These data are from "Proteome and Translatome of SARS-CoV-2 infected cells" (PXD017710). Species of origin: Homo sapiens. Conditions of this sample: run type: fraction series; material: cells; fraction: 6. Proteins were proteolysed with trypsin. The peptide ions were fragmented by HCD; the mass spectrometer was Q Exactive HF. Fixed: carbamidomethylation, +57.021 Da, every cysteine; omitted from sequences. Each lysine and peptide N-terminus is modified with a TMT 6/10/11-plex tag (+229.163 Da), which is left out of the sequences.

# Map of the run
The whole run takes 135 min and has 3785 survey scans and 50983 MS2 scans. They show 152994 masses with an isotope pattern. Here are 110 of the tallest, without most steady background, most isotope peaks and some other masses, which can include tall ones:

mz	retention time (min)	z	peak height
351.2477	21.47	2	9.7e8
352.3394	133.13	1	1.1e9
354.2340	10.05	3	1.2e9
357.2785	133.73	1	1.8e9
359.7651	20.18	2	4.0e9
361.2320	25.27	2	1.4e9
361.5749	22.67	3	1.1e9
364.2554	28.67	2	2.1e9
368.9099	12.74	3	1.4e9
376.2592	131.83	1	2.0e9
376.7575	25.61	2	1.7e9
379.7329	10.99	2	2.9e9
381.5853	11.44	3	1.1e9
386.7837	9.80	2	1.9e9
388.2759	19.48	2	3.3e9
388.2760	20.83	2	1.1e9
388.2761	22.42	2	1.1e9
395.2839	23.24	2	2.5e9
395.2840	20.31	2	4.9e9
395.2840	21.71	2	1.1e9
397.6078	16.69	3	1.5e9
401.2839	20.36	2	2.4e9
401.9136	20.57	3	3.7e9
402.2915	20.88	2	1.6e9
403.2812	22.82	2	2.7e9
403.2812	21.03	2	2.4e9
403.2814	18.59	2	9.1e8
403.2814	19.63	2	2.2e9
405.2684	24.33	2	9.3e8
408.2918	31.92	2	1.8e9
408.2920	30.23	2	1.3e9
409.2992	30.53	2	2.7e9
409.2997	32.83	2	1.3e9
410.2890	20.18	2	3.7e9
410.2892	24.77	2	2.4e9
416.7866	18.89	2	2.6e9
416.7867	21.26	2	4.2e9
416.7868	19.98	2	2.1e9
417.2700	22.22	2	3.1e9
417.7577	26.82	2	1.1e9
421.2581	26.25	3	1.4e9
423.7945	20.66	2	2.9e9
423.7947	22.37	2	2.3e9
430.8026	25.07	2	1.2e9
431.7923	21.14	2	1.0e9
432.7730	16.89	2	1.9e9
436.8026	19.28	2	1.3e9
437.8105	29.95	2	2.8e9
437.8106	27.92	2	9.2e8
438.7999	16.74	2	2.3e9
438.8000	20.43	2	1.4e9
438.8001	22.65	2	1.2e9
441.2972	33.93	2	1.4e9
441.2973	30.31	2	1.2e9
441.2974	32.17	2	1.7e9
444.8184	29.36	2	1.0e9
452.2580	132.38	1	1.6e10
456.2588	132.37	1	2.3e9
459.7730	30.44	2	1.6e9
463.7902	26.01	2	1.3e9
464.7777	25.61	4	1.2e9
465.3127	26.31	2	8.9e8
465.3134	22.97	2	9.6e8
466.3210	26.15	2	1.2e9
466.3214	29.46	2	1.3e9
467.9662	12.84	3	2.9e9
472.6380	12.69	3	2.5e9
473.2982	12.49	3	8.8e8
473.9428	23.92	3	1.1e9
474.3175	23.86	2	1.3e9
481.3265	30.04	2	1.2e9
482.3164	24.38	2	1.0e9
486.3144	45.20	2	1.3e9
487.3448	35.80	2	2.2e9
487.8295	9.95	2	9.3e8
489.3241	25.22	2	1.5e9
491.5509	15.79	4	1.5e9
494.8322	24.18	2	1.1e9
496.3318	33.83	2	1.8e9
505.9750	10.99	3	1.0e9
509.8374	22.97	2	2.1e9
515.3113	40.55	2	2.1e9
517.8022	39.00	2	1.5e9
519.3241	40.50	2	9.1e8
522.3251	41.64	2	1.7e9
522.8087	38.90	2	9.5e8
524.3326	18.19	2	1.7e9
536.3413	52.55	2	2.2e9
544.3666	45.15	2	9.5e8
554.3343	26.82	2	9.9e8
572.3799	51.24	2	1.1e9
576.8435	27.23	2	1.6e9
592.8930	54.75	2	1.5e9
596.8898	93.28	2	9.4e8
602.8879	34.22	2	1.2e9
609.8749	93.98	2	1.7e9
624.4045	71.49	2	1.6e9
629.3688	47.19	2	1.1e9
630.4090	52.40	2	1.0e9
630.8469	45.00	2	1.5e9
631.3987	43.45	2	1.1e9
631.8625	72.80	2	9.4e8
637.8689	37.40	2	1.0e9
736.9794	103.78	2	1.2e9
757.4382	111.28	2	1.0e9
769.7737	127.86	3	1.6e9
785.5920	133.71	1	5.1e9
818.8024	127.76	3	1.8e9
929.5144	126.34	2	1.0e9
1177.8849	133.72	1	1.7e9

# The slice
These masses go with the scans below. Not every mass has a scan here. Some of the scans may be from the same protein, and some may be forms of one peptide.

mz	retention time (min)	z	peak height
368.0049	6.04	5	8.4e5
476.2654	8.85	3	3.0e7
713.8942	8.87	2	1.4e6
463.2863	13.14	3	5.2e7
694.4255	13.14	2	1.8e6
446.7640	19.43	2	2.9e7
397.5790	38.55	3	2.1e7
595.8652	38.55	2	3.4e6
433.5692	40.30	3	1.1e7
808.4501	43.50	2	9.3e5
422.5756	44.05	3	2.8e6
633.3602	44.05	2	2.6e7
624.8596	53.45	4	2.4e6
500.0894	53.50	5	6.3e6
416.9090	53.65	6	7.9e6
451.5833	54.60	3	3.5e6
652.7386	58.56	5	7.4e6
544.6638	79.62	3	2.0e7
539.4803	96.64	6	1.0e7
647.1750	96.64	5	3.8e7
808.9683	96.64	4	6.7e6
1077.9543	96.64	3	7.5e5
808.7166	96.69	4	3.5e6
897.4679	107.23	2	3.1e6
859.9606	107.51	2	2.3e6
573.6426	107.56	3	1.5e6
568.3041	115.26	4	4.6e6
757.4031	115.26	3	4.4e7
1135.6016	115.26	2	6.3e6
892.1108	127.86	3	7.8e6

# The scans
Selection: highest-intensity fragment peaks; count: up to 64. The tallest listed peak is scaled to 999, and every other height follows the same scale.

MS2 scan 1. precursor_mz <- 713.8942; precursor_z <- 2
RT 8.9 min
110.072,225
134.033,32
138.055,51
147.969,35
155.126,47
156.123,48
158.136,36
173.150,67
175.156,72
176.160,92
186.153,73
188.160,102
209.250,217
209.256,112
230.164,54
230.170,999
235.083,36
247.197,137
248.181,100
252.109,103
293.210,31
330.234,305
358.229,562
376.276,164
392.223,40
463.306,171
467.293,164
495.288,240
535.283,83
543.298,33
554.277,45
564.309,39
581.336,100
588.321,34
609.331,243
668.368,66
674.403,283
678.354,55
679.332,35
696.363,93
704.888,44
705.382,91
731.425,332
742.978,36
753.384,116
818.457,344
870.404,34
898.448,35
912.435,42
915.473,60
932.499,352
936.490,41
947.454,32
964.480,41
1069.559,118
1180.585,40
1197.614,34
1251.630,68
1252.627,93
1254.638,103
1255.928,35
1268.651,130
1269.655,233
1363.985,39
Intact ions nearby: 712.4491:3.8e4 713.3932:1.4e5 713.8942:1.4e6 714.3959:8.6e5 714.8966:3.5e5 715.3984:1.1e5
Proposed peptide: QHNSGPNSK, 99%
Source protein: Succinate--CoA ligase [ADP/GDP-forming] subunit alpha, mitochondrial (SUCLG1, P53597)
Marked peaks: 376.276 (y1), 463.306 (y2), 674.403 (y4), 731.425 (y5), 818.457 (y6), 932.499 (y7), 1069.559 (y8), 535.283 (y8^2+), 358.229 (b1), 495.288 (b2), 609.331 (b3), 696.363 (b4), 753.384 (b5), 964.480 (b7), 915.473 (y7-17), 678.354 (b4-18), 679.332 (b4-17), 947.454 (b7-17), 330.234 (a1), 467.293 (a2), 581.336 (a3), 668.368 (a4), 936.490 (a7), 704.888 (p-18^2+), 705.382 (p-17^2+), 252.109 (HN internal), 110.072 (immonium H), 230.170 (cleaved tag)

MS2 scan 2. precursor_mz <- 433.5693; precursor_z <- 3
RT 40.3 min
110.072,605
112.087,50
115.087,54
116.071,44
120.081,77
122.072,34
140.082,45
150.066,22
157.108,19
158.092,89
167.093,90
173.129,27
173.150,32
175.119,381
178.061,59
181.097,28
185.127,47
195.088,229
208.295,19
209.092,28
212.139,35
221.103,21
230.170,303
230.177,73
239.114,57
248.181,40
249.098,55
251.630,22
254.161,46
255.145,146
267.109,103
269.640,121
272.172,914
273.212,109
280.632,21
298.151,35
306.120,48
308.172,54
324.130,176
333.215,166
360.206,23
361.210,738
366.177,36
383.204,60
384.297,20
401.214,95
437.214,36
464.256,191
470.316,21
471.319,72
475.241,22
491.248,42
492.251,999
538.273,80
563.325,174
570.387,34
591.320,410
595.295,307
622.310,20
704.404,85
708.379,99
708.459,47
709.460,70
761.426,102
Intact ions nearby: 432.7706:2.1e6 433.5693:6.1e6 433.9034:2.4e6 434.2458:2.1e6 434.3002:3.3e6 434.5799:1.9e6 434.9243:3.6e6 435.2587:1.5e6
Proposed peptide: MMVLGHEPR, 99%
Source protein: 26S proteasome non-ATPase regulatory subunit 14 (PSMD14, O00487)
Marked peaks: 175.119 (y1), 272.172 (y2), 401.214 (y3), 538.273 (y4), 269.640 (y4^2+), 595.295 (y5), 298.151 (y5^2+), 708.379 (y6), 361.210 (b1), 492.251 (b2), 591.320 (b3), 704.404 (b4), 761.426 (b5), 157.108 (y1-18), 158.092 (y1-17), 254.161 (y2-18), 255.145 (y2-17), 383.204 (y3-18), 333.215 (a1), 464.256 (a2), 563.325 (a3), 167.093 (GH-28 internal), 195.088 (GH internal), 239.114 (HE-28 internal), 249.098 (HE-18 internal), 267.109 (HE internal), 306.120 (GHE-18 internal), 308.172 (LGH internal), 324.130 (GHE internal), 437.214 (LGHE internal), 110.072 (immonium H), 112.087 (immonium R-17), 230.170 (cleaved tag)

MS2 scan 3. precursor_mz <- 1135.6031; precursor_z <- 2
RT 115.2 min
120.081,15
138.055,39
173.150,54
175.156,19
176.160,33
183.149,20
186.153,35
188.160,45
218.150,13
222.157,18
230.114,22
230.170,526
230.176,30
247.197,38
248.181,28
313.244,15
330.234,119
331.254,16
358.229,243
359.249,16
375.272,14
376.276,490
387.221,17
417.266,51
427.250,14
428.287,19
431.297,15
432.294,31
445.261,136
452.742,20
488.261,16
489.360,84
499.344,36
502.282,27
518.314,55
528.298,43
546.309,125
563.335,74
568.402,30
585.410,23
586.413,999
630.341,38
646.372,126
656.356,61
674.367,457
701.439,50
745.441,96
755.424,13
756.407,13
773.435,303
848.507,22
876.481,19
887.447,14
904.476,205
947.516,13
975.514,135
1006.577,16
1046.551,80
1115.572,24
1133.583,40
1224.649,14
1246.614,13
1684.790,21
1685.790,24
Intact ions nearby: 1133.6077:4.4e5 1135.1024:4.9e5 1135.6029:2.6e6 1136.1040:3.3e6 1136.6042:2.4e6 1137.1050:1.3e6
Proposed peptide: QSTQVMAASMSAFDPLK, 99%
Source protein: Protein TFG (TFG, Q92734)
Marked peaks: 376.276 (y1), 489.360 (y2), 586.413 (y3), 701.439 (y4), 848.507 (y5), 1006.577 (y7), 1224.649 (y9), 358.229 (b1), 445.261 (b2), 546.309 (b3), 674.367 (b4), 773.435 (b5), 904.476 (b6), 975.514 (b7), 1046.551 (b8), 1133.583 (b9), 1684.790 (b14), 359.249 (y1-17), 568.402 (y3-18), 427.250 (b2-18), 528.298 (b3-18), 656.356 (b4-18), 755.424 (b5-18), 756.407 (b5-17), 887.447 (b6-17), 1115.572 (b9-18), 1246.614 (b10-18), 330.234 (a1), 417.266 (a2), 518.314 (a3), 646.372 (a4), 745.441 (a5), 876.481 (a6), 947.516 (a7), 230.114 (TQ internal), 120.081 (immonium F), 230.170 (cleaved tag), 1685.790 (b14 iso1)

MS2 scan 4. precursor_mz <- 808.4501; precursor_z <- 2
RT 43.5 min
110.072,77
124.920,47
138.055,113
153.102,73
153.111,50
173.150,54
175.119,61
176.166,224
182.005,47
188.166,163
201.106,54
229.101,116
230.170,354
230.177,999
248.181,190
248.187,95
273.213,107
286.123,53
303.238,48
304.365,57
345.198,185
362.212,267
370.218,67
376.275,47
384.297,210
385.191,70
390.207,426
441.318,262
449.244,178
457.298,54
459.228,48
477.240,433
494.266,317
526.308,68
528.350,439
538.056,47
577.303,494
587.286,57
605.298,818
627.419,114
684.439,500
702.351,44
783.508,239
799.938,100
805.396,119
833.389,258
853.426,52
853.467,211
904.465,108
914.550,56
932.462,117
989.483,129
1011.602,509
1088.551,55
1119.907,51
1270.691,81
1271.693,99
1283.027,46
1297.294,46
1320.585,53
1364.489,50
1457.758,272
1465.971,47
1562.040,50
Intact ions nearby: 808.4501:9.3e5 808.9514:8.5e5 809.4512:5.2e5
Proposed peptide: none found

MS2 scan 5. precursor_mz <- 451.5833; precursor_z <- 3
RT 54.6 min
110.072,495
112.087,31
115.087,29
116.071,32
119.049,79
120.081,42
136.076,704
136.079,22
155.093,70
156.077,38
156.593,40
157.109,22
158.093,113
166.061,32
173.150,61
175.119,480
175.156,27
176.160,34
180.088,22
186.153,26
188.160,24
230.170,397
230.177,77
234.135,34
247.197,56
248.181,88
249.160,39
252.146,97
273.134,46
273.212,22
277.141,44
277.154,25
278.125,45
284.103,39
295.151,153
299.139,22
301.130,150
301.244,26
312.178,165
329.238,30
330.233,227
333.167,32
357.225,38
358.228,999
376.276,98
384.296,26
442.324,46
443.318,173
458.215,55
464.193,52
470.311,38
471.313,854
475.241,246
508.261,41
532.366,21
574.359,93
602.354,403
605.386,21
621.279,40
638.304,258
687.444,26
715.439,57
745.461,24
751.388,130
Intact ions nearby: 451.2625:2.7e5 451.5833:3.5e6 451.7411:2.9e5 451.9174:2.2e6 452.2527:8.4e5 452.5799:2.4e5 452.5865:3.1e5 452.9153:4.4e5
Proposed peptide: QLMLYYHR, 99%
Source protein: Cilia- and flagella-associated protein 298 (CFAP298, P57076)
Marked peaks: 175.119 (y1), 312.178 (y2), 156.593 (y2^2+), 475.241 (y3), 638.304 (y4), 751.388 (y5), 358.228 (b1), 471.313 (b2), 602.354 (b3), 715.439 (b4), 157.109 (y1-18), 158.093 (y1-17), 295.151 (y2-17), 458.215 (y3-17), 621.279 (y4-17), 330.233 (a1), 443.318 (a2), 574.359 (a3), 687.444 (a4), 249.160 (LY-28 internal), 273.134 (YH-28 internal), 277.154 (LY internal), 301.130 (YH internal), 464.193 (YYH internal), 110.072 (immonium H), 112.087 (immonium R-17), 136.076 (immonium Y), 230.170 (cleaved tag)

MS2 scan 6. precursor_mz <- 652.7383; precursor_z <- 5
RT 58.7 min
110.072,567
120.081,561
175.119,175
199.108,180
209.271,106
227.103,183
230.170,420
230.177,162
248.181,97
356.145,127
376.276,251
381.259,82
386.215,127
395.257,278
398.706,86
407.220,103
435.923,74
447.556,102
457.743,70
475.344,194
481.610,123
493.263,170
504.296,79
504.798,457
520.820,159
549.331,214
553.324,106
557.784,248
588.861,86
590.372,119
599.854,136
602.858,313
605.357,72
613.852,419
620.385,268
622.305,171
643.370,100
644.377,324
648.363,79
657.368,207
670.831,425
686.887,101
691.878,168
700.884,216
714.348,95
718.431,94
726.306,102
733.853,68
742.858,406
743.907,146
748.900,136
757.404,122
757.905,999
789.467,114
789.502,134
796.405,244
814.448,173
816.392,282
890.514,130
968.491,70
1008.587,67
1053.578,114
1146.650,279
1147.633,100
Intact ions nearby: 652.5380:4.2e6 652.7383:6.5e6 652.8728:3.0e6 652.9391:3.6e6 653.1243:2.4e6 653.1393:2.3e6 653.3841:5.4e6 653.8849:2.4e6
Proposed peptide: AMKPPGGESSNLFGSPEEATPSSRPNR via the M+1 peak, 99%
Source protein: Jupiter microtubule associated homolog 2 (JPT2, Q9H910)
Marked peaks: 175.119 (y1), 386.215 (y3), 407.220 (y7^2+), 457.743 (y8^2+), 493.263 (y9^2+), 557.784 (y10^2+), 622.305 (y11^2+), 670.831 (y12^2+), 447.556 (y12^3+), 714.348 (y13^2+), 742.858 (y14^2+), 816.392 (y15^2+), 789.502 (b3), 395.257 (b3^2+), 520.820 (b6^2+), 549.331 (b7^2+), 613.852 (b8^2+), 657.368 (b9^2+), 700.884 (b10^2+), 757.905 (b11^2+), 814.448 (b12^2+), 796.405 (y7-17), 398.706 (y7-17^2+), 968.491 (y9-17), 733.853 (y14-18^2+), 648.363 (b9-18^2+), 691.878 (b10-18^2+), 748.900 (b11-18^2+), 199.108 (TP internal), 227.103 (PE internal), 356.145 (PEE internal), 120.081 (immonium F), 230.170 (cleaved tag)

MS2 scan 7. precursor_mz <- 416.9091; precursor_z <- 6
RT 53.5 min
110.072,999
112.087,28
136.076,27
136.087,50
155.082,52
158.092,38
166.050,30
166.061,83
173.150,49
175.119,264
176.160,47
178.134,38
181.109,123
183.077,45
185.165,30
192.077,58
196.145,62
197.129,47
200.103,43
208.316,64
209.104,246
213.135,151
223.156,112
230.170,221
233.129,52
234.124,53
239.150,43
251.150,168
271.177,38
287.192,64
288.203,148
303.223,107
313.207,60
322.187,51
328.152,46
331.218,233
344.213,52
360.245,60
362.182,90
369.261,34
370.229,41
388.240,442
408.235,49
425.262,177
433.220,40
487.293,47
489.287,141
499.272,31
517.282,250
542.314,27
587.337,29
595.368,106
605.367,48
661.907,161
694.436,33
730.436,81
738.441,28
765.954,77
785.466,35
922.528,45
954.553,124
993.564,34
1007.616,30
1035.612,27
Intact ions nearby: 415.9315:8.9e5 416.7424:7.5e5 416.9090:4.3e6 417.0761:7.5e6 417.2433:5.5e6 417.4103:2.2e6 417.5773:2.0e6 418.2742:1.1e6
Proposed peptide: TGEAQIHAHLVRPYVGIHLR, 99%
Source protein: GDP-fucose protein O-fucosyltransferase 1 (POFUT1, Q9H488)
Marked peaks: 175.119 (y1), 288.203 (y2), 425.262 (y3), 213.135 (y3^2+), 595.368 (y5), 694.436 (y6), 954.553 (y8), 605.367 (y10^2+), 661.907 (y11^2+), 730.436 (y12^2+), 487.293 (y12^3+), 765.954 (y13^2+), 331.218 (b1), 388.240 (b2), 517.282 (b3), 158.092 (y1-17), 271.177 (y2-17), 408.235 (y3-17), 370.229 (b2-18), 499.272 (b3-18), 303.223 (a1), 360.245 (a2), 489.287 (a3), 181.109 (HA-28 internal), 200.103 (AQ internal), 209.104 (HA internal), 223.156 (IH-28 internal), 251.150 (IH internal), 322.187 (IHA internal), 369.261 (LVR internal), 110.072 (immonium H), 112.087 (immonium R-17), 136.076 (immonium Y), 230.170 (cleaved tag)

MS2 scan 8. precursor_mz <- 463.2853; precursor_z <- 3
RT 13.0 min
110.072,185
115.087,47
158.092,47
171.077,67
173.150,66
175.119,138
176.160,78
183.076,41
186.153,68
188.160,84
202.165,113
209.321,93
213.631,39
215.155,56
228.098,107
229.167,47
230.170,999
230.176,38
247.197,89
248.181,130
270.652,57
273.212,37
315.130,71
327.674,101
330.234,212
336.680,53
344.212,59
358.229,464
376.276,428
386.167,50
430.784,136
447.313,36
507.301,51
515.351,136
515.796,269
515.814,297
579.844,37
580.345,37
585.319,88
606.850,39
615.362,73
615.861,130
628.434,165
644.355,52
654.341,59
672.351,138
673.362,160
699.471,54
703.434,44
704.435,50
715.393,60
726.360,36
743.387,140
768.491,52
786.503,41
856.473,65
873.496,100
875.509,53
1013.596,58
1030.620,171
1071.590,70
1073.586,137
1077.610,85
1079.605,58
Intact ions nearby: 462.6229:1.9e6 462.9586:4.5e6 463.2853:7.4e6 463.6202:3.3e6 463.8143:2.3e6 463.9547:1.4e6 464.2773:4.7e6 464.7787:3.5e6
Proposed peptide: QP[Oxidation]NSAIRK, 75%
Source protein: Small ribosomal subunit protein uS12 (RPS23, P62266), if the peptide is right
Marked peaks: 376.276 (y1), 1030.620 (y7), 515.814 (y7^2+), 344.212 (y7^3+), 358.229 (b1), 585.319 (b3), 672.351 (b4), 743.387 (b5), 856.473 (b6), 515.351 (y2-17), 628.434 (y3-17), 699.471 (y4-17), 786.503 (y5-17), 1013.596 (y7-17), 507.301 (y7-17^2+), 654.341 (b4-18), 726.360 (b5-17), 330.234 (a1), 644.355 (a4), 715.393 (a5), 315.130 (P[Oxidation]NS internal), 386.167 (P[Oxidation]NSA internal), 230.170 (cleaved tag)

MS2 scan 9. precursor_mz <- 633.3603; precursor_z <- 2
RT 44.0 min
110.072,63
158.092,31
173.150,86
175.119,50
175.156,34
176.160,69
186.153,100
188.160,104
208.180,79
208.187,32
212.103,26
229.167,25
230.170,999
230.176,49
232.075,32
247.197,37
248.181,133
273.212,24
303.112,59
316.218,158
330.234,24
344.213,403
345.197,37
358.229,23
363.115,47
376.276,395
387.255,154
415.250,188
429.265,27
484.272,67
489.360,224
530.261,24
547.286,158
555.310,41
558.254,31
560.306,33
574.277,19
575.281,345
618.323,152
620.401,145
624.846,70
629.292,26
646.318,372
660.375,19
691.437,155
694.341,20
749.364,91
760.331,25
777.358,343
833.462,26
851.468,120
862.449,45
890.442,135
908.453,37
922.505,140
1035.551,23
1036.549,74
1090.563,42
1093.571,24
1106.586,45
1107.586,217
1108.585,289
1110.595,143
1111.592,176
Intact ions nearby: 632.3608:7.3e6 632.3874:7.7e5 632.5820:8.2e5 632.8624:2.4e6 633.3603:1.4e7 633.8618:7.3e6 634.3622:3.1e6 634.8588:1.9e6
Proposed peptide: NACAMLK, 99%
Source protein: GDP-fucose protein O-fucosyltransferase 1 (POFUT1, Q9H488)
Marked peaks: 376.276 (y1), 489.360 (y2), 620.401 (y3), 691.437 (y4), 851.468 (y5), 922.505 (y6), 344.213 (b1), 415.250 (b2), 575.281 (b3), 646.318 (b4), 777.358 (b5), 890.442 (b6), 558.254 (b3-17), 629.292 (b4-17), 760.331 (b5-17), 316.218 (a1), 387.255 (a2), 547.286 (a3), 618.323 (a4), 749.364 (a5), 862.449 (a6), 624.846 (p-17^2+), 232.075 (AC internal), 303.112 (ACA internal), 363.115 (CAM internal), 230.170 (cleaved tag)

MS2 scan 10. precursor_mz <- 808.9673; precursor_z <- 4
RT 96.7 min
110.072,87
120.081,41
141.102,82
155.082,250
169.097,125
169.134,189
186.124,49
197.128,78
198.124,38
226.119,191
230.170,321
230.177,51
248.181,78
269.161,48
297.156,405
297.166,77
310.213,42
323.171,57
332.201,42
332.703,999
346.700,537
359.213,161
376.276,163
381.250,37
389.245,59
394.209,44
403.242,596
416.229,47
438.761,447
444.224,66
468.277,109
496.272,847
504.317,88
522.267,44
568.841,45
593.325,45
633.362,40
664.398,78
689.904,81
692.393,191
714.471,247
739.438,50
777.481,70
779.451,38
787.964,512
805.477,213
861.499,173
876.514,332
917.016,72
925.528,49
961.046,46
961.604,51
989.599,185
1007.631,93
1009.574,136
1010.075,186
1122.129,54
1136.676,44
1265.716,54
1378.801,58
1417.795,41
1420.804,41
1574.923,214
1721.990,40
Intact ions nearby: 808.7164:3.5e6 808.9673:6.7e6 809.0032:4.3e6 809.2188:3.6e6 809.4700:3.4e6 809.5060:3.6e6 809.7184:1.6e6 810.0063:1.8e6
Proposed peptide: EHPVLALPGAPAQFPVLEEHRPLQK via the M+1 peak, 99%
Source protein: GDP-fucose protein O-fucosyltransferase 1 (POFUT1, Q9H488)
Marked peaks: 376.276 (y1), 714.471 (y4), 1007.631 (y6), 504.317 (y6^2+), 1136.676 (y7), 568.841 (y7^2+), 1265.716 (y8), 633.362 (y8^2+), 1378.801 (y9), 689.904 (y9^2+), 739.438 (y10^2+), 1574.923 (y11), 787.964 (y11^2+), 1721.990 (y12), 861.499 (y12^2+), 925.528 (y13^2+), 961.046 (y14^2+), 1009.574 (y15^2+), 1122.129 (y18^2+), 359.213 (b1), 496.272 (b2), 593.325 (b3), 297.166 (b3^2+), 692.393 (b4), 346.700 (b4^2+), 805.477 (b5), 403.242 (b5^2+), 876.514 (b6), 438.761 (b6^2+), 989.599 (b7), 779.451 (y11-17^2+), 917.016 (y13-17^2+), 468.277 (a2), 664.398 (a4), 777.481 (a5), 961.604 (a7), 141.102 (AP-28 internal), 155.082 (PG internal), 169.097 (AP internal), 169.134 (PV-28 internal), 197.128 (PV internal), 226.119 (PGA internal), 297.156 (PAQ internal), 310.213 (PVL internal), 323.171 (PGAP internal), 381.250 (PVLA internal), 394.209 (PGAPA internal), 444.224 (PAQF internal), 522.267 (PGAPAQ internal), 110.072 (immonium H), 120.081 (immonium F), 230.170 (cleaved tag), 1010.075 (y15^2+ iso1)

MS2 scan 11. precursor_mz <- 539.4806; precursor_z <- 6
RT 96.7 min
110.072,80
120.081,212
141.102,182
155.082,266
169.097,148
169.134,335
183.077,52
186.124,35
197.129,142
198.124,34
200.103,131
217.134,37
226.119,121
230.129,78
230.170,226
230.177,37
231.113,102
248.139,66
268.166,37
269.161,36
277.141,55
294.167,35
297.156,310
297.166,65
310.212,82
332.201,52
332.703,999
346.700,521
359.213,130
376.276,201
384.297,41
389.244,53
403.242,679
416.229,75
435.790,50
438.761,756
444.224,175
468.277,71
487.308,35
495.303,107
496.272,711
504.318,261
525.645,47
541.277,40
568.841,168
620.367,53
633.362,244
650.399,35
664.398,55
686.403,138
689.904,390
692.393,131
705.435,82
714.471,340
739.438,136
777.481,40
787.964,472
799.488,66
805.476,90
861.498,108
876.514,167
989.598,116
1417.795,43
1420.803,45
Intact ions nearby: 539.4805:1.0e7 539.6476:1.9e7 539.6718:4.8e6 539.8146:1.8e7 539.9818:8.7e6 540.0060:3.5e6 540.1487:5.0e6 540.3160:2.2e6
Proposed peptide: EHPVLALPGAPAQFPVLEEHRPLQK, 99%
Source protein: GDP-fucose protein O-fucosyltransferase 1 (POFUT1, Q9H488)
Marked peaks: 376.276 (y1), 714.471 (y4), 435.790 (y5^2+), 504.318 (y6^2+), 568.841 (y7^2+), 633.362 (y8^2+), 689.904 (y9^2+), 739.438 (y10^2+), 787.964 (y11^2+), 525.645 (y11^3+), 861.498 (y12^2+), 359.213 (b1), 496.272 (b2), 297.166 (b3^2+), 692.393 (b4), 346.700 (b4^2+), 805.476 (b5), 403.242 (b5^2+), 876.514 (b6), 438.761 (b6^2+), 989.598 (b7), 495.303 (b7^2+), 487.308 (y2-17), 468.277 (a2), 664.398 (a4), 777.481 (a5), 141.102 (AP-28 internal), 155.082 (PG internal), 169.097 (AP internal), 169.134 (PV-28 internal), 197.129 (PV internal), 200.103 (AQ internal), 226.119 (PGA internal), 268.166 (LPG internal), 294.167 (HR internal), 297.156 (PAQ internal), 310.212 (PVL internal), 444.224 (PAQF internal), 541.277 (PAQFP internal), 110.072 (immonium H), 120.081 (immonium F), 230.170 (cleaved tag)

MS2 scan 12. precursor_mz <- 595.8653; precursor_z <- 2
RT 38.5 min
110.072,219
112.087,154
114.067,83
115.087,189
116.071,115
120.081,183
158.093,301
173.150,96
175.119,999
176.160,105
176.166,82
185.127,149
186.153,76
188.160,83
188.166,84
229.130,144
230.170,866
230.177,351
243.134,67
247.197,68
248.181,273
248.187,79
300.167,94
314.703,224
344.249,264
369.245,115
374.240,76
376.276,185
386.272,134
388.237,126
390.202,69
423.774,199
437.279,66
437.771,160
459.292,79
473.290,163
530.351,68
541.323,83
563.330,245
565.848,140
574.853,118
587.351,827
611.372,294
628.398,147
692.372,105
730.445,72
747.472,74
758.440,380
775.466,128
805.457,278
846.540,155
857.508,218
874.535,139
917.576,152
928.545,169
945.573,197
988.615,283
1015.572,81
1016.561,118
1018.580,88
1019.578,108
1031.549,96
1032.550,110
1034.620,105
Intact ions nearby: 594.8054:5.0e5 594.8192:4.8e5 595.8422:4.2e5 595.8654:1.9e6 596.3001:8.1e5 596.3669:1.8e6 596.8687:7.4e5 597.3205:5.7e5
Proposed peptide: RLEFVAAR, 99%
Source protein: Poliovirus receptor (PVR, P15151)
Marked peaks: 175.119 (y1), 563.330 (y5), 692.372 (y6), 805.457 (y7), 386.272 (b1), 628.398 (b3), 775.466 (b4), 388.237 (b4^2+), 874.535 (b5), 437.771 (b5^2+), 945.573 (b6), 473.290 (b6^2+), 158.093 (y1-17), 229.130 (y2-17), 300.167 (y3-17), 611.372 (b3-17), 758.440 (b4-17), 857.508 (b5-17), 928.545 (b6-17), 747.472 (a4), 846.540 (a5), 917.576 (a6), 587.351 (p-17^2+), 243.134 (LE internal), 390.202 (LEF internal), 112.087 (immonium R-17), 120.081 (immonium F), 230.170 (cleaved tag)

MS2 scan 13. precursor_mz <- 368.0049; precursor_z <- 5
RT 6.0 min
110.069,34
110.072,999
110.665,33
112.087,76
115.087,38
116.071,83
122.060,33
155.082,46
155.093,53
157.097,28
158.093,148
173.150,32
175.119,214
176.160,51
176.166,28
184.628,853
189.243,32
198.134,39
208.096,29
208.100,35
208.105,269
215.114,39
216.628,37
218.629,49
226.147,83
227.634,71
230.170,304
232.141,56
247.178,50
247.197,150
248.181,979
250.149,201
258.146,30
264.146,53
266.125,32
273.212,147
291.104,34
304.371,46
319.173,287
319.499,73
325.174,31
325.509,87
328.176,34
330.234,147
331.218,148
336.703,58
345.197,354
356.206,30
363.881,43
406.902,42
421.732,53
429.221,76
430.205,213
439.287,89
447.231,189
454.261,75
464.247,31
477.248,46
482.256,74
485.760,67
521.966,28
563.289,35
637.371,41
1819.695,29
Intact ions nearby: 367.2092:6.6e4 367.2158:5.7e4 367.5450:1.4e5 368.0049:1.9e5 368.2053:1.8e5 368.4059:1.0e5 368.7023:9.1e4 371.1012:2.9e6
Proposed peptide: no confident match

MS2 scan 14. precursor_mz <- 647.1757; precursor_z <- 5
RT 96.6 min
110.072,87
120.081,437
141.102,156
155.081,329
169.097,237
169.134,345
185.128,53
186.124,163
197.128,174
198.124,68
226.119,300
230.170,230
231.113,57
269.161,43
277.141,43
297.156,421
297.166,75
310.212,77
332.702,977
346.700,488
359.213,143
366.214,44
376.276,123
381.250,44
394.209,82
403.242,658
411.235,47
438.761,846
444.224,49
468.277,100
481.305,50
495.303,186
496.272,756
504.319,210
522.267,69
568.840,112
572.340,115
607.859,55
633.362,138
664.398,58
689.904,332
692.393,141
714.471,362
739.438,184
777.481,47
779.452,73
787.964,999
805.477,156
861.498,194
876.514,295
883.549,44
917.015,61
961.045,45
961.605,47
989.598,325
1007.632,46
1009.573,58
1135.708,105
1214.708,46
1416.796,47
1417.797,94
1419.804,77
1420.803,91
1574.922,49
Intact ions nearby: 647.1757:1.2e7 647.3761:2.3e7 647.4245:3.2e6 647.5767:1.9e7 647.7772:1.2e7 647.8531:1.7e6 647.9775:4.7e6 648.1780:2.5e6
Same neutral mass as scan 11, in a different charge state and at about the same time. Shared peaks include scan 11's y4, y6^2+, y7^2+, y8^2+, y9^2+, y10^2+, y11^2+ and y12^2+.
Proposed peptide: EHPVLALPGAPAQFPVLEEHRPLQK, 99%
Source protein: GDP-fucose protein O-fucosyltransferase 1 (POFUT1, Q9H488)
Marked peaks: 376.276 (y1), 714.471 (y4), 1007.632 (y6), 504.319 (y6^2+), 568.840 (y7^2+), 633.362 (y8^2+), 689.904 (y9^2+), 739.438 (y10^2+), 1574.922 (y11), 787.964 (y11^2+), 861.498 (y12^2+), 961.045 (y14^2+), 1009.573 (y15^2+), 359.213 (b1), 496.272 (b2), 297.166 (b3^2+), 692.393 (b4), 346.700 (b4^2+), 805.477 (b5), 403.242 (b5^2+), 876.514 (b6), 438.761 (b6^2+), 989.598 (b7), 495.303 (b7^2+), 572.340 (b9^2+), 1214.708 (b10), 607.859 (b10^2+), 779.452 (y11-17^2+), 917.015 (y13-17^2+), 468.277 (a2), 664.398 (a4), 777.481 (a5), 961.605 (a7), 141.102 (AP-28 internal), 155.081 (PG internal), 169.097 (AP internal), 169.134 (PV-28 internal), 185.128 (LA internal), 197.128 (PV internal), 226.119 (PGA internal), 297.156 (PAQ internal), 310.212 (PVL internal), 381.250 (PVLA internal), 394.209 (PGAPA internal), 444.224 (PAQF internal), 522.267 (PGAPAQ internal), 110.072 (immonium H), 120.081 (immonium F), 230.170 (cleaved tag)

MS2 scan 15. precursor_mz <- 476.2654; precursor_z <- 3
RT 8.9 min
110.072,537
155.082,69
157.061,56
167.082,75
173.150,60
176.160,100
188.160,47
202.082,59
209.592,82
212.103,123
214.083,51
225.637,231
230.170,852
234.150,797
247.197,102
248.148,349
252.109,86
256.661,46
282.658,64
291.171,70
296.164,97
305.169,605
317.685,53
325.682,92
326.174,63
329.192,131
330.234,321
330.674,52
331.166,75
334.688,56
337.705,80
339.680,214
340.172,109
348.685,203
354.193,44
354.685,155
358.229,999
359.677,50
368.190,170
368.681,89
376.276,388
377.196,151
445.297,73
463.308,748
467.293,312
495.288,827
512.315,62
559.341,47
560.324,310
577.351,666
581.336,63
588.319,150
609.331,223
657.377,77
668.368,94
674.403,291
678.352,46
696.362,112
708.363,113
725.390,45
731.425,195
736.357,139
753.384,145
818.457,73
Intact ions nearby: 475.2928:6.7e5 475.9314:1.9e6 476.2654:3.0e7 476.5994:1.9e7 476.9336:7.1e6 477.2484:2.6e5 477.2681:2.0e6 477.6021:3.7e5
The same neutral mass as scan 1, in a different charge state and at about the same time. Recurring here: scan 1's b3, b4, b5, y1, y2, y4, y5 and y6.
Proposed peptide: QHNSGPNSK, 99%
Source protein: Succinate--CoA ligase [ADP/GDP-forming] subunit alpha, mitochondrial (SUCLG1, P53597)
Marked peaks: 376.276 (y1), 463.308 (y2), 577.351 (y3), 674.403 (y4), 337.705 (y4^2+), 731.425 (y5), 818.457 (y6), 358.229 (b1), 495.288 (b2), 248.148 (b2^2+), 609.331 (b3), 305.169 (b3^2+), 696.362 (b4), 348.685 (b4^2+), 753.384 (b5), 377.196 (b5^2+), 445.297 (y2-18), 559.341 (y3-18), 560.324 (y3-17), 657.377 (y4-17), 329.192 (y4-17^2+), 296.164 (b3-18^2+), 678.352 (b4-18), 339.680 (b4-18^2+), 340.172 (b4-17^2+), 736.357 (b5-17), 368.190 (b5-18^2+), 368.681 (b5-17^2+), 330.234 (a1), 467.293 (a2), 581.336 (a3), 668.368 (a4), 725.390 (a5), 155.082 (GP internal), 202.082 (NS internal), 212.103 (PN internal), 252.109 (HN internal), 110.072 (immonium H), 230.170 (cleaved tag)

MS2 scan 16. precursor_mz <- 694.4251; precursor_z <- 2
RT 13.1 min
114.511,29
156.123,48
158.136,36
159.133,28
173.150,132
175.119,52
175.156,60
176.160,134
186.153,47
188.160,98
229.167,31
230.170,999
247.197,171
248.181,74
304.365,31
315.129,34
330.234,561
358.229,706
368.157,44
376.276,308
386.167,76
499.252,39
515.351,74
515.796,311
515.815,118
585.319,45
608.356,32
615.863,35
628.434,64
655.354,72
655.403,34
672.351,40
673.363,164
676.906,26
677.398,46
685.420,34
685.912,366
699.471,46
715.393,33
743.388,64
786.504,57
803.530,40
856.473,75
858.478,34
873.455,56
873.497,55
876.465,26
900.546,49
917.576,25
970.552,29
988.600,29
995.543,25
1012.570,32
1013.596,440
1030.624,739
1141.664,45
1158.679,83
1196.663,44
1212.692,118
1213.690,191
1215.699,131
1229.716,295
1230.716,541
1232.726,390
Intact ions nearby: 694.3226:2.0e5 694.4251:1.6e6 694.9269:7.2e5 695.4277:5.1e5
Proposed peptide: QP[Oxidation]NSAIRK, 90%
Source protein: Small ribosomal subunit protein uS12 (RPS23, P62266)
Marked peaks: 376.276 (y1), 803.530 (y5), 917.576 (y6), 1030.624 (y7), 515.815 (y7^2+), 358.229 (b1), 585.319 (b3), 672.351 (b4), 743.388 (b5), 856.473 (b6), 1012.570 (b7), 515.351 (y2-17), 628.434 (y3-17), 699.471 (y4-17), 786.504 (y5-17), 900.546 (y6-17), 1013.596 (y7-17), 995.543 (b7-17), 330.234 (a1), 715.393 (a5), 685.420 (p-18^2+), 685.912 (p-17^2+), 315.129 (P[Oxidation]NS internal), 386.167 (P[Oxidation]NSA internal), 499.252 (P[Oxidation]NSAI internal), 655.354 (P[Oxidation]NSAIR internal), 230.170 (cleaved tag)

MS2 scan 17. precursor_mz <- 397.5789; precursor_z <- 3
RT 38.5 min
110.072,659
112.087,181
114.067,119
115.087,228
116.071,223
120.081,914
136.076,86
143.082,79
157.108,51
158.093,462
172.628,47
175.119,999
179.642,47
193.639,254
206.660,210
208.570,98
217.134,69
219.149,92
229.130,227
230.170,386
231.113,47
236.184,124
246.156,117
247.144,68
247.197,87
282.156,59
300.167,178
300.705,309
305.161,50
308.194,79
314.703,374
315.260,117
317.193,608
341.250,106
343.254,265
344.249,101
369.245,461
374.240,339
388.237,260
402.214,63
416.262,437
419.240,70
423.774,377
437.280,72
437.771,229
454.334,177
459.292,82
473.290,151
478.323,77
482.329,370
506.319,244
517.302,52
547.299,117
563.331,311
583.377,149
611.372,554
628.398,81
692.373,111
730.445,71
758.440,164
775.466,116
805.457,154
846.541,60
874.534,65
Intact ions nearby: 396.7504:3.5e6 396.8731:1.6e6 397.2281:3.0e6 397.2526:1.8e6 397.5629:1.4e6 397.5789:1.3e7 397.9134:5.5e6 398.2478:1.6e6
Same neutral mass as scan 12, at another charge and at about the same time. The peaks in common include scan 12's b4^2+, b5, b5^2+, b6^2+, y1, y5, y6 and y7.
Proposed peptide: RLEFVAAR, 99%
Source protein: Poliovirus receptor (PVR, P15151)
Marked peaks: 175.119 (y1), 246.156 (y2), 317.193 (y3), 416.262 (y4), 563.331 (y5), 692.373 (y6), 805.457 (y7), 193.639 (b1^2+), 628.398 (b3), 314.703 (b3^2+), 775.466 (b4), 388.237 (b4^2+), 874.534 (b5), 437.771 (b5^2+), 473.290 (b6^2+), 157.108 (y1-18), 158.093 (y1-17), 229.130 (y2-17), 300.167 (y3-17), 482.329 (b2-17), 611.372 (b3-17), 758.440 (b4-17), 846.541 (a5), 115.087 (AA-28 internal), 143.082 (AA internal), 219.149 (FV-28 internal), 247.144 (FV internal), 112.087 (immonium R-17), 120.081 (immonium F), 230.170 (cleaved tag)

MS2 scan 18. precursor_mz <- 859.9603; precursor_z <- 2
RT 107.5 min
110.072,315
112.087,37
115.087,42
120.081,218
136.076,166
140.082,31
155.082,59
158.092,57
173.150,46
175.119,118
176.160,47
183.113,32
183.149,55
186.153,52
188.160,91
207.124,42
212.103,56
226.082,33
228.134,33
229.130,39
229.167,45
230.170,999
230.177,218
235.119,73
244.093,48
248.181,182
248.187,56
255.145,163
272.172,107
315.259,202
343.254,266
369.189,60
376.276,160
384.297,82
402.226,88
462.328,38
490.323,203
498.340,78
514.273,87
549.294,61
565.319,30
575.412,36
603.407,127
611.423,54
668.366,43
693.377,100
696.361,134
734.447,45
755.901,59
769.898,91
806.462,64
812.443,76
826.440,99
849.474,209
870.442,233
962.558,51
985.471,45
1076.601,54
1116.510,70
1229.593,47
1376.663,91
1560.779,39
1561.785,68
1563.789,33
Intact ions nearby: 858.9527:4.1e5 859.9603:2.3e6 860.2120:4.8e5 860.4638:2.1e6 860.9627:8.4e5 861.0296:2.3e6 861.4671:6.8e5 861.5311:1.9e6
Proposed peptide: IFLMDLNEQNPR, 99%
Source protein: Serum paraoxonase/lactonase 3 (PON3, Q15166)
Marked peaks: 175.119 (y1), 272.172 (y2), 514.273 (y4), 870.442 (y7), 985.471 (y8), 1116.510 (y9), 1229.593 (y10), 1376.663 (y11), 343.254 (b1), 490.323 (b2), 603.407 (b3), 734.447 (b4), 849.474 (b5), 962.558 (b6), 1076.601 (b7), 158.092 (y1-17), 255.145 (y2-17), 369.189 (y3-17), 315.259 (a1), 462.328 (a2), 575.412 (a3), 112.087 (immonium R-17), 120.081 (immonium F), 230.170 (cleaved tag)

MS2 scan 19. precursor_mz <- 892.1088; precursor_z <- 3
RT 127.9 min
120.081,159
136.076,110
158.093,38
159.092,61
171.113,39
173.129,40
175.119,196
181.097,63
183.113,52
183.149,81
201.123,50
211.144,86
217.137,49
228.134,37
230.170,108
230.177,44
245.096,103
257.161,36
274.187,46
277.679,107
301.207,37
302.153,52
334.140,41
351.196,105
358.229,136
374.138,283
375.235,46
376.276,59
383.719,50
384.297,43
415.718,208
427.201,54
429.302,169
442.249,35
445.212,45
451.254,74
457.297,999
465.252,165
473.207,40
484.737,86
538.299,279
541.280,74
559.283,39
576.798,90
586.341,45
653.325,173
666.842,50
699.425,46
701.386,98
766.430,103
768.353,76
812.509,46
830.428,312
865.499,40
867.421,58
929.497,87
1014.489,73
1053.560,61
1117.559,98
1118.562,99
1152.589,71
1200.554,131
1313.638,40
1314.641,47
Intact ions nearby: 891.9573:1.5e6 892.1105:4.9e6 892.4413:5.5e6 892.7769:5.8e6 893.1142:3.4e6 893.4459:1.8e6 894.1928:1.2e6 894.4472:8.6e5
Proposed peptide: AGVPM[Oxidation]EVMGLMLGEFVDDYTVR, 99%
Source protein: 26S proteasome non-ATPase regulatory subunit 14 (PSMD14, O00487)
Marked peaks: 175.119 (y1), 274.187 (y2), 375.235 (y3), 538.299 (y4), 653.325 (y5), 768.353 (y6), 867.421 (y7), 1014.489 (y8), 1200.554 (y10), 1313.638 (y11), 301.207 (b1), 358.229 (b2), 457.297 (b3), 701.386 (b5), 830.428 (b6), 929.497 (b7), 1117.559 (b9), 158.093 (y1-17), 257.161 (y2-17), 766.430 (b6-64), 865.499 (b7-64), 1053.560 (b9-64), 429.302 (a3), 171.113 (GL internal), 173.129 (TV-28 internal), 183.113 (TV-18 internal), 201.123 (TV internal), 245.096 (PM[Oxidation] internal), 302.153 (MGL internal), 334.140 (GEF internal), 374.138 (PM[Oxidation]E internal), 473.207 (VPM[Oxidation]E internal), 120.081 (immonium F), 136.076 (immonium Y), 230.170 (cleaved tag), 1118.562 (b9 iso1), 1314.641 (y11 iso1)

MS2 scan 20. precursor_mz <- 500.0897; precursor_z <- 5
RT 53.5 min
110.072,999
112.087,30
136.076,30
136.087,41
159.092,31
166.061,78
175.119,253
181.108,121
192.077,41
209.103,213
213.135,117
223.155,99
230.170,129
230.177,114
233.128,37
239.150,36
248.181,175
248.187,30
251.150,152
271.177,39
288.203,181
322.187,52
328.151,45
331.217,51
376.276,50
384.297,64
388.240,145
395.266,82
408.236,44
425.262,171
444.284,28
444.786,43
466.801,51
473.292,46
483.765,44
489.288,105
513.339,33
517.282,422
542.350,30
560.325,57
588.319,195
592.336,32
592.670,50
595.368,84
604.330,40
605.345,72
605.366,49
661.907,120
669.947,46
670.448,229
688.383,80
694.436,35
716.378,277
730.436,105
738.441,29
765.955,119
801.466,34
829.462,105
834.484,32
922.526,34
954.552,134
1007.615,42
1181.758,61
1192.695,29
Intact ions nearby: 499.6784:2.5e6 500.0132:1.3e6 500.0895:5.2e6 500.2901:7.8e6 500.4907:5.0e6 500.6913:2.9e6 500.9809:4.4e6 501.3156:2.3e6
The same neutral mass as scan 7, in a different charge state and at about the same time. Shared peaks include scan 7's y3^2+, y5, y6, y8, y10^2+, y11^2+, y12^2+ and y13^2+.
Proposed peptide: TGEAQIHAHLVRPYVGIHLR, 99%
Source protein: GDP-fucose protein O-fucosyltransferase 1 (POFUT1, Q9H488)
Marked peaks: 175.119 (y1), 288.203 (y2), 425.262 (y3), 213.135 (y3^2+), 595.368 (y5), 694.436 (y6), 954.552 (y8), 605.366 (y10^2+), 661.907 (y11^2+), 730.436 (y12^2+), 765.955 (y13^2+), 834.484 (y14^2+), 331.217 (b1), 388.240 (b2), 517.282 (b3), 588.319 (b4), 716.378 (b5), 829.462 (b6), 483.765 (b7^2+), 271.177 (y2-17), 408.236 (y3-17), 1192.695 (y10-17), 489.288 (a3), 560.325 (a4), 688.383 (a5), 801.466 (a6), 181.108 (HA-28 internal), 209.103 (HA internal), 223.155 (IH-28 internal), 251.150 (IH internal), 322.187 (IHA internal), 110.072 (immonium H), 112.087 (immonium R-17), 136.076 (immonium Y), 230.170 (cleaved tag)

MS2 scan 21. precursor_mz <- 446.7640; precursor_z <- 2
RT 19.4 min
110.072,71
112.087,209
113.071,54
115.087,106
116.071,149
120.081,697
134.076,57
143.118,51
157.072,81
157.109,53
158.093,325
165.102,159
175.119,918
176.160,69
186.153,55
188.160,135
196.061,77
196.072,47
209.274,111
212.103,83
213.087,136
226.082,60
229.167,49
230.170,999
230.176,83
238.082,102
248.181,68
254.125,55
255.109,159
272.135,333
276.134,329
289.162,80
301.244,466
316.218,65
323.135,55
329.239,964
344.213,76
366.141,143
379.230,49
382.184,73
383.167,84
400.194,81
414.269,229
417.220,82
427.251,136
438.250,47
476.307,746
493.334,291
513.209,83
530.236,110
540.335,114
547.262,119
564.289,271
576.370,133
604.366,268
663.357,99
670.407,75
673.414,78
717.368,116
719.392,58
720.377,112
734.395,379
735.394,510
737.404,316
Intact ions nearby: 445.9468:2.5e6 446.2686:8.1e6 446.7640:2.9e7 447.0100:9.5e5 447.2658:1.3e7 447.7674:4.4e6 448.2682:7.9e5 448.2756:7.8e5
Proposed peptide: unassigned

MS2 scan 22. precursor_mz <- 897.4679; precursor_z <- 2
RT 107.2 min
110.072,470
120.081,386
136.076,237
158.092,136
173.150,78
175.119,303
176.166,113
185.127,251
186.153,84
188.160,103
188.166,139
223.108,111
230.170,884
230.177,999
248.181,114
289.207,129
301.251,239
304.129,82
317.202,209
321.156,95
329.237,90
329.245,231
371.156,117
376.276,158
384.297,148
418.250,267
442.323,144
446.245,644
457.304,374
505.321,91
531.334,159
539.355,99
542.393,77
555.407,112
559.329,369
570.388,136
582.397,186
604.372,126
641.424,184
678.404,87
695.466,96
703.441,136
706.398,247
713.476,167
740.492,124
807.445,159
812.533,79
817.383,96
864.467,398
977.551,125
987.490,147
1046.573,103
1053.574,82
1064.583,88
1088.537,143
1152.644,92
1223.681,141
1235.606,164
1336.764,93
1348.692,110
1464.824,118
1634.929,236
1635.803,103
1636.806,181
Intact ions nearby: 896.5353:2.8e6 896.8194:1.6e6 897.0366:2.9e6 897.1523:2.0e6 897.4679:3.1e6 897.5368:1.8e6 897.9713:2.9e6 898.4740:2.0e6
Proposed peptide: SELFTGISFSASYR, 99%
Source protein: GDP-fucose protein O-fucosyltransferase 1 (POFUT1, Q9H488)
Marked peaks: 175.119 (y1), 817.383 (y7), 987.490 (y9), 1088.537 (y10), 1235.606 (y11), 1348.692 (y12), 317.202 (b1), 446.245 (b2), 559.329 (b3), 706.398 (b4), 807.445 (b5), 864.467 (b6), 977.551 (b7), 1064.583 (b8), 158.092 (y1-17), 321.156 (y2-17), 1046.573 (b8-18), 289.207 (a1), 418.250 (a2), 531.334 (a3), 678.404 (a4), 120.081 (immonium F), 136.076 (immonium Y), 230.170 (cleaved tag)

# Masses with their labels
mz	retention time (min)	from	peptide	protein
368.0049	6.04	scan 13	not assigned	-
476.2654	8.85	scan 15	QHNSGPNSK	SUCLG1
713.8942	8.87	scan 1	QHNSGPNSK	SUCLG1
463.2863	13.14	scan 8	QP[Oxidation]NSAIRK (uncertain)	RPS23, if the peptide is right
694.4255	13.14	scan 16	QP[Oxidation]NSAIRK	RPS23
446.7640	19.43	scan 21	not assigned	-
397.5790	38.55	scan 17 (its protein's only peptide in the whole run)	RLEFVAAR	PVR (rests on one peptide)
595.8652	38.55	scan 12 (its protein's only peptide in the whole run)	RLEFVAAR	PVR (rests on one peptide)
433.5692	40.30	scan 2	MMVLGHEPR	PSMD14
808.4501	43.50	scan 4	not assigned	-
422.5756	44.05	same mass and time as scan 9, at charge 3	NACAMLK	POFUT1
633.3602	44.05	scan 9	NACAMLK	POFUT1
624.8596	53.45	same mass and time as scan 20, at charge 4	TGEAQIHAHLVRPYVGIHLR	POFUT1
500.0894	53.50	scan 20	TGEAQIHAHLVRPYVGIHLR	POFUT1
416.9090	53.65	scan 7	TGEAQIHAHLVRPYVGIHLR	POFUT1
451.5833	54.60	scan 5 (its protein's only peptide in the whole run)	QLMLYYHR	CFAP298 (rests on one peptide)
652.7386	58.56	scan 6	AMKPPGGESSNLFGSPEEATPSSRPNR via the M+1 peak	JPT2
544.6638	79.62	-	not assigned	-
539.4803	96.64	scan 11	EHPVLALPGAPAQFPVLEEHRPLQK	POFUT1
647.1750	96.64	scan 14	EHPVLALPGAPAQFPVLEEHRPLQK	POFUT1
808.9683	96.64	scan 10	EHPVLALPGAPAQFPVLEEHRPLQK via the M+1 peak	POFUT1
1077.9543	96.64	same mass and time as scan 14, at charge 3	EHPVLALPGAPAQFPVLEEHRPLQK	POFUT1
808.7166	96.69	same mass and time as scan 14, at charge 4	EHPVLALPGAPAQFPVLEEHRPLQK	POFUT1
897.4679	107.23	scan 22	SELFTGISFSASYR	POFUT1
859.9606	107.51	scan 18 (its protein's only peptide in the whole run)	IFLMDLNEQNPR	PON3 (rests on one peptide)
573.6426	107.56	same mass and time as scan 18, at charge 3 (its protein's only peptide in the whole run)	IFLMDLNEQNPR	PON3 (rests on one peptide)
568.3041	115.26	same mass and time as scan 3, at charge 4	QSTQVMAASMSAFDPLK	TFG
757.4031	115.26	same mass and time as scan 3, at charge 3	QSTQVMAASMSAFDPLK	TFG
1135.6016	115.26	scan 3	QSTQVMAASMSAFDPLK	TFG
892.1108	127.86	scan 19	AGVPM[Oxidation]EVMGLMLGEFVDDYTVR	PSMD14

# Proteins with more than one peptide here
- Scans 2 and 19: 2 peptides of 26S proteasome non-ATPase regulatory subunit 14 (PSMD14, O00487). These scans cover residues 47-68 and 167-175 of its 310 residues.
- Scans 7, 9, 10, 11, 14, 20 and 22: 4 peptides of GDP-fucose protein O-fucosyltransferase 1 (POFUT1, Q9H488). These scans cover residues 162-175, 186-210, 221-240 and 247-253 of its 388 residues.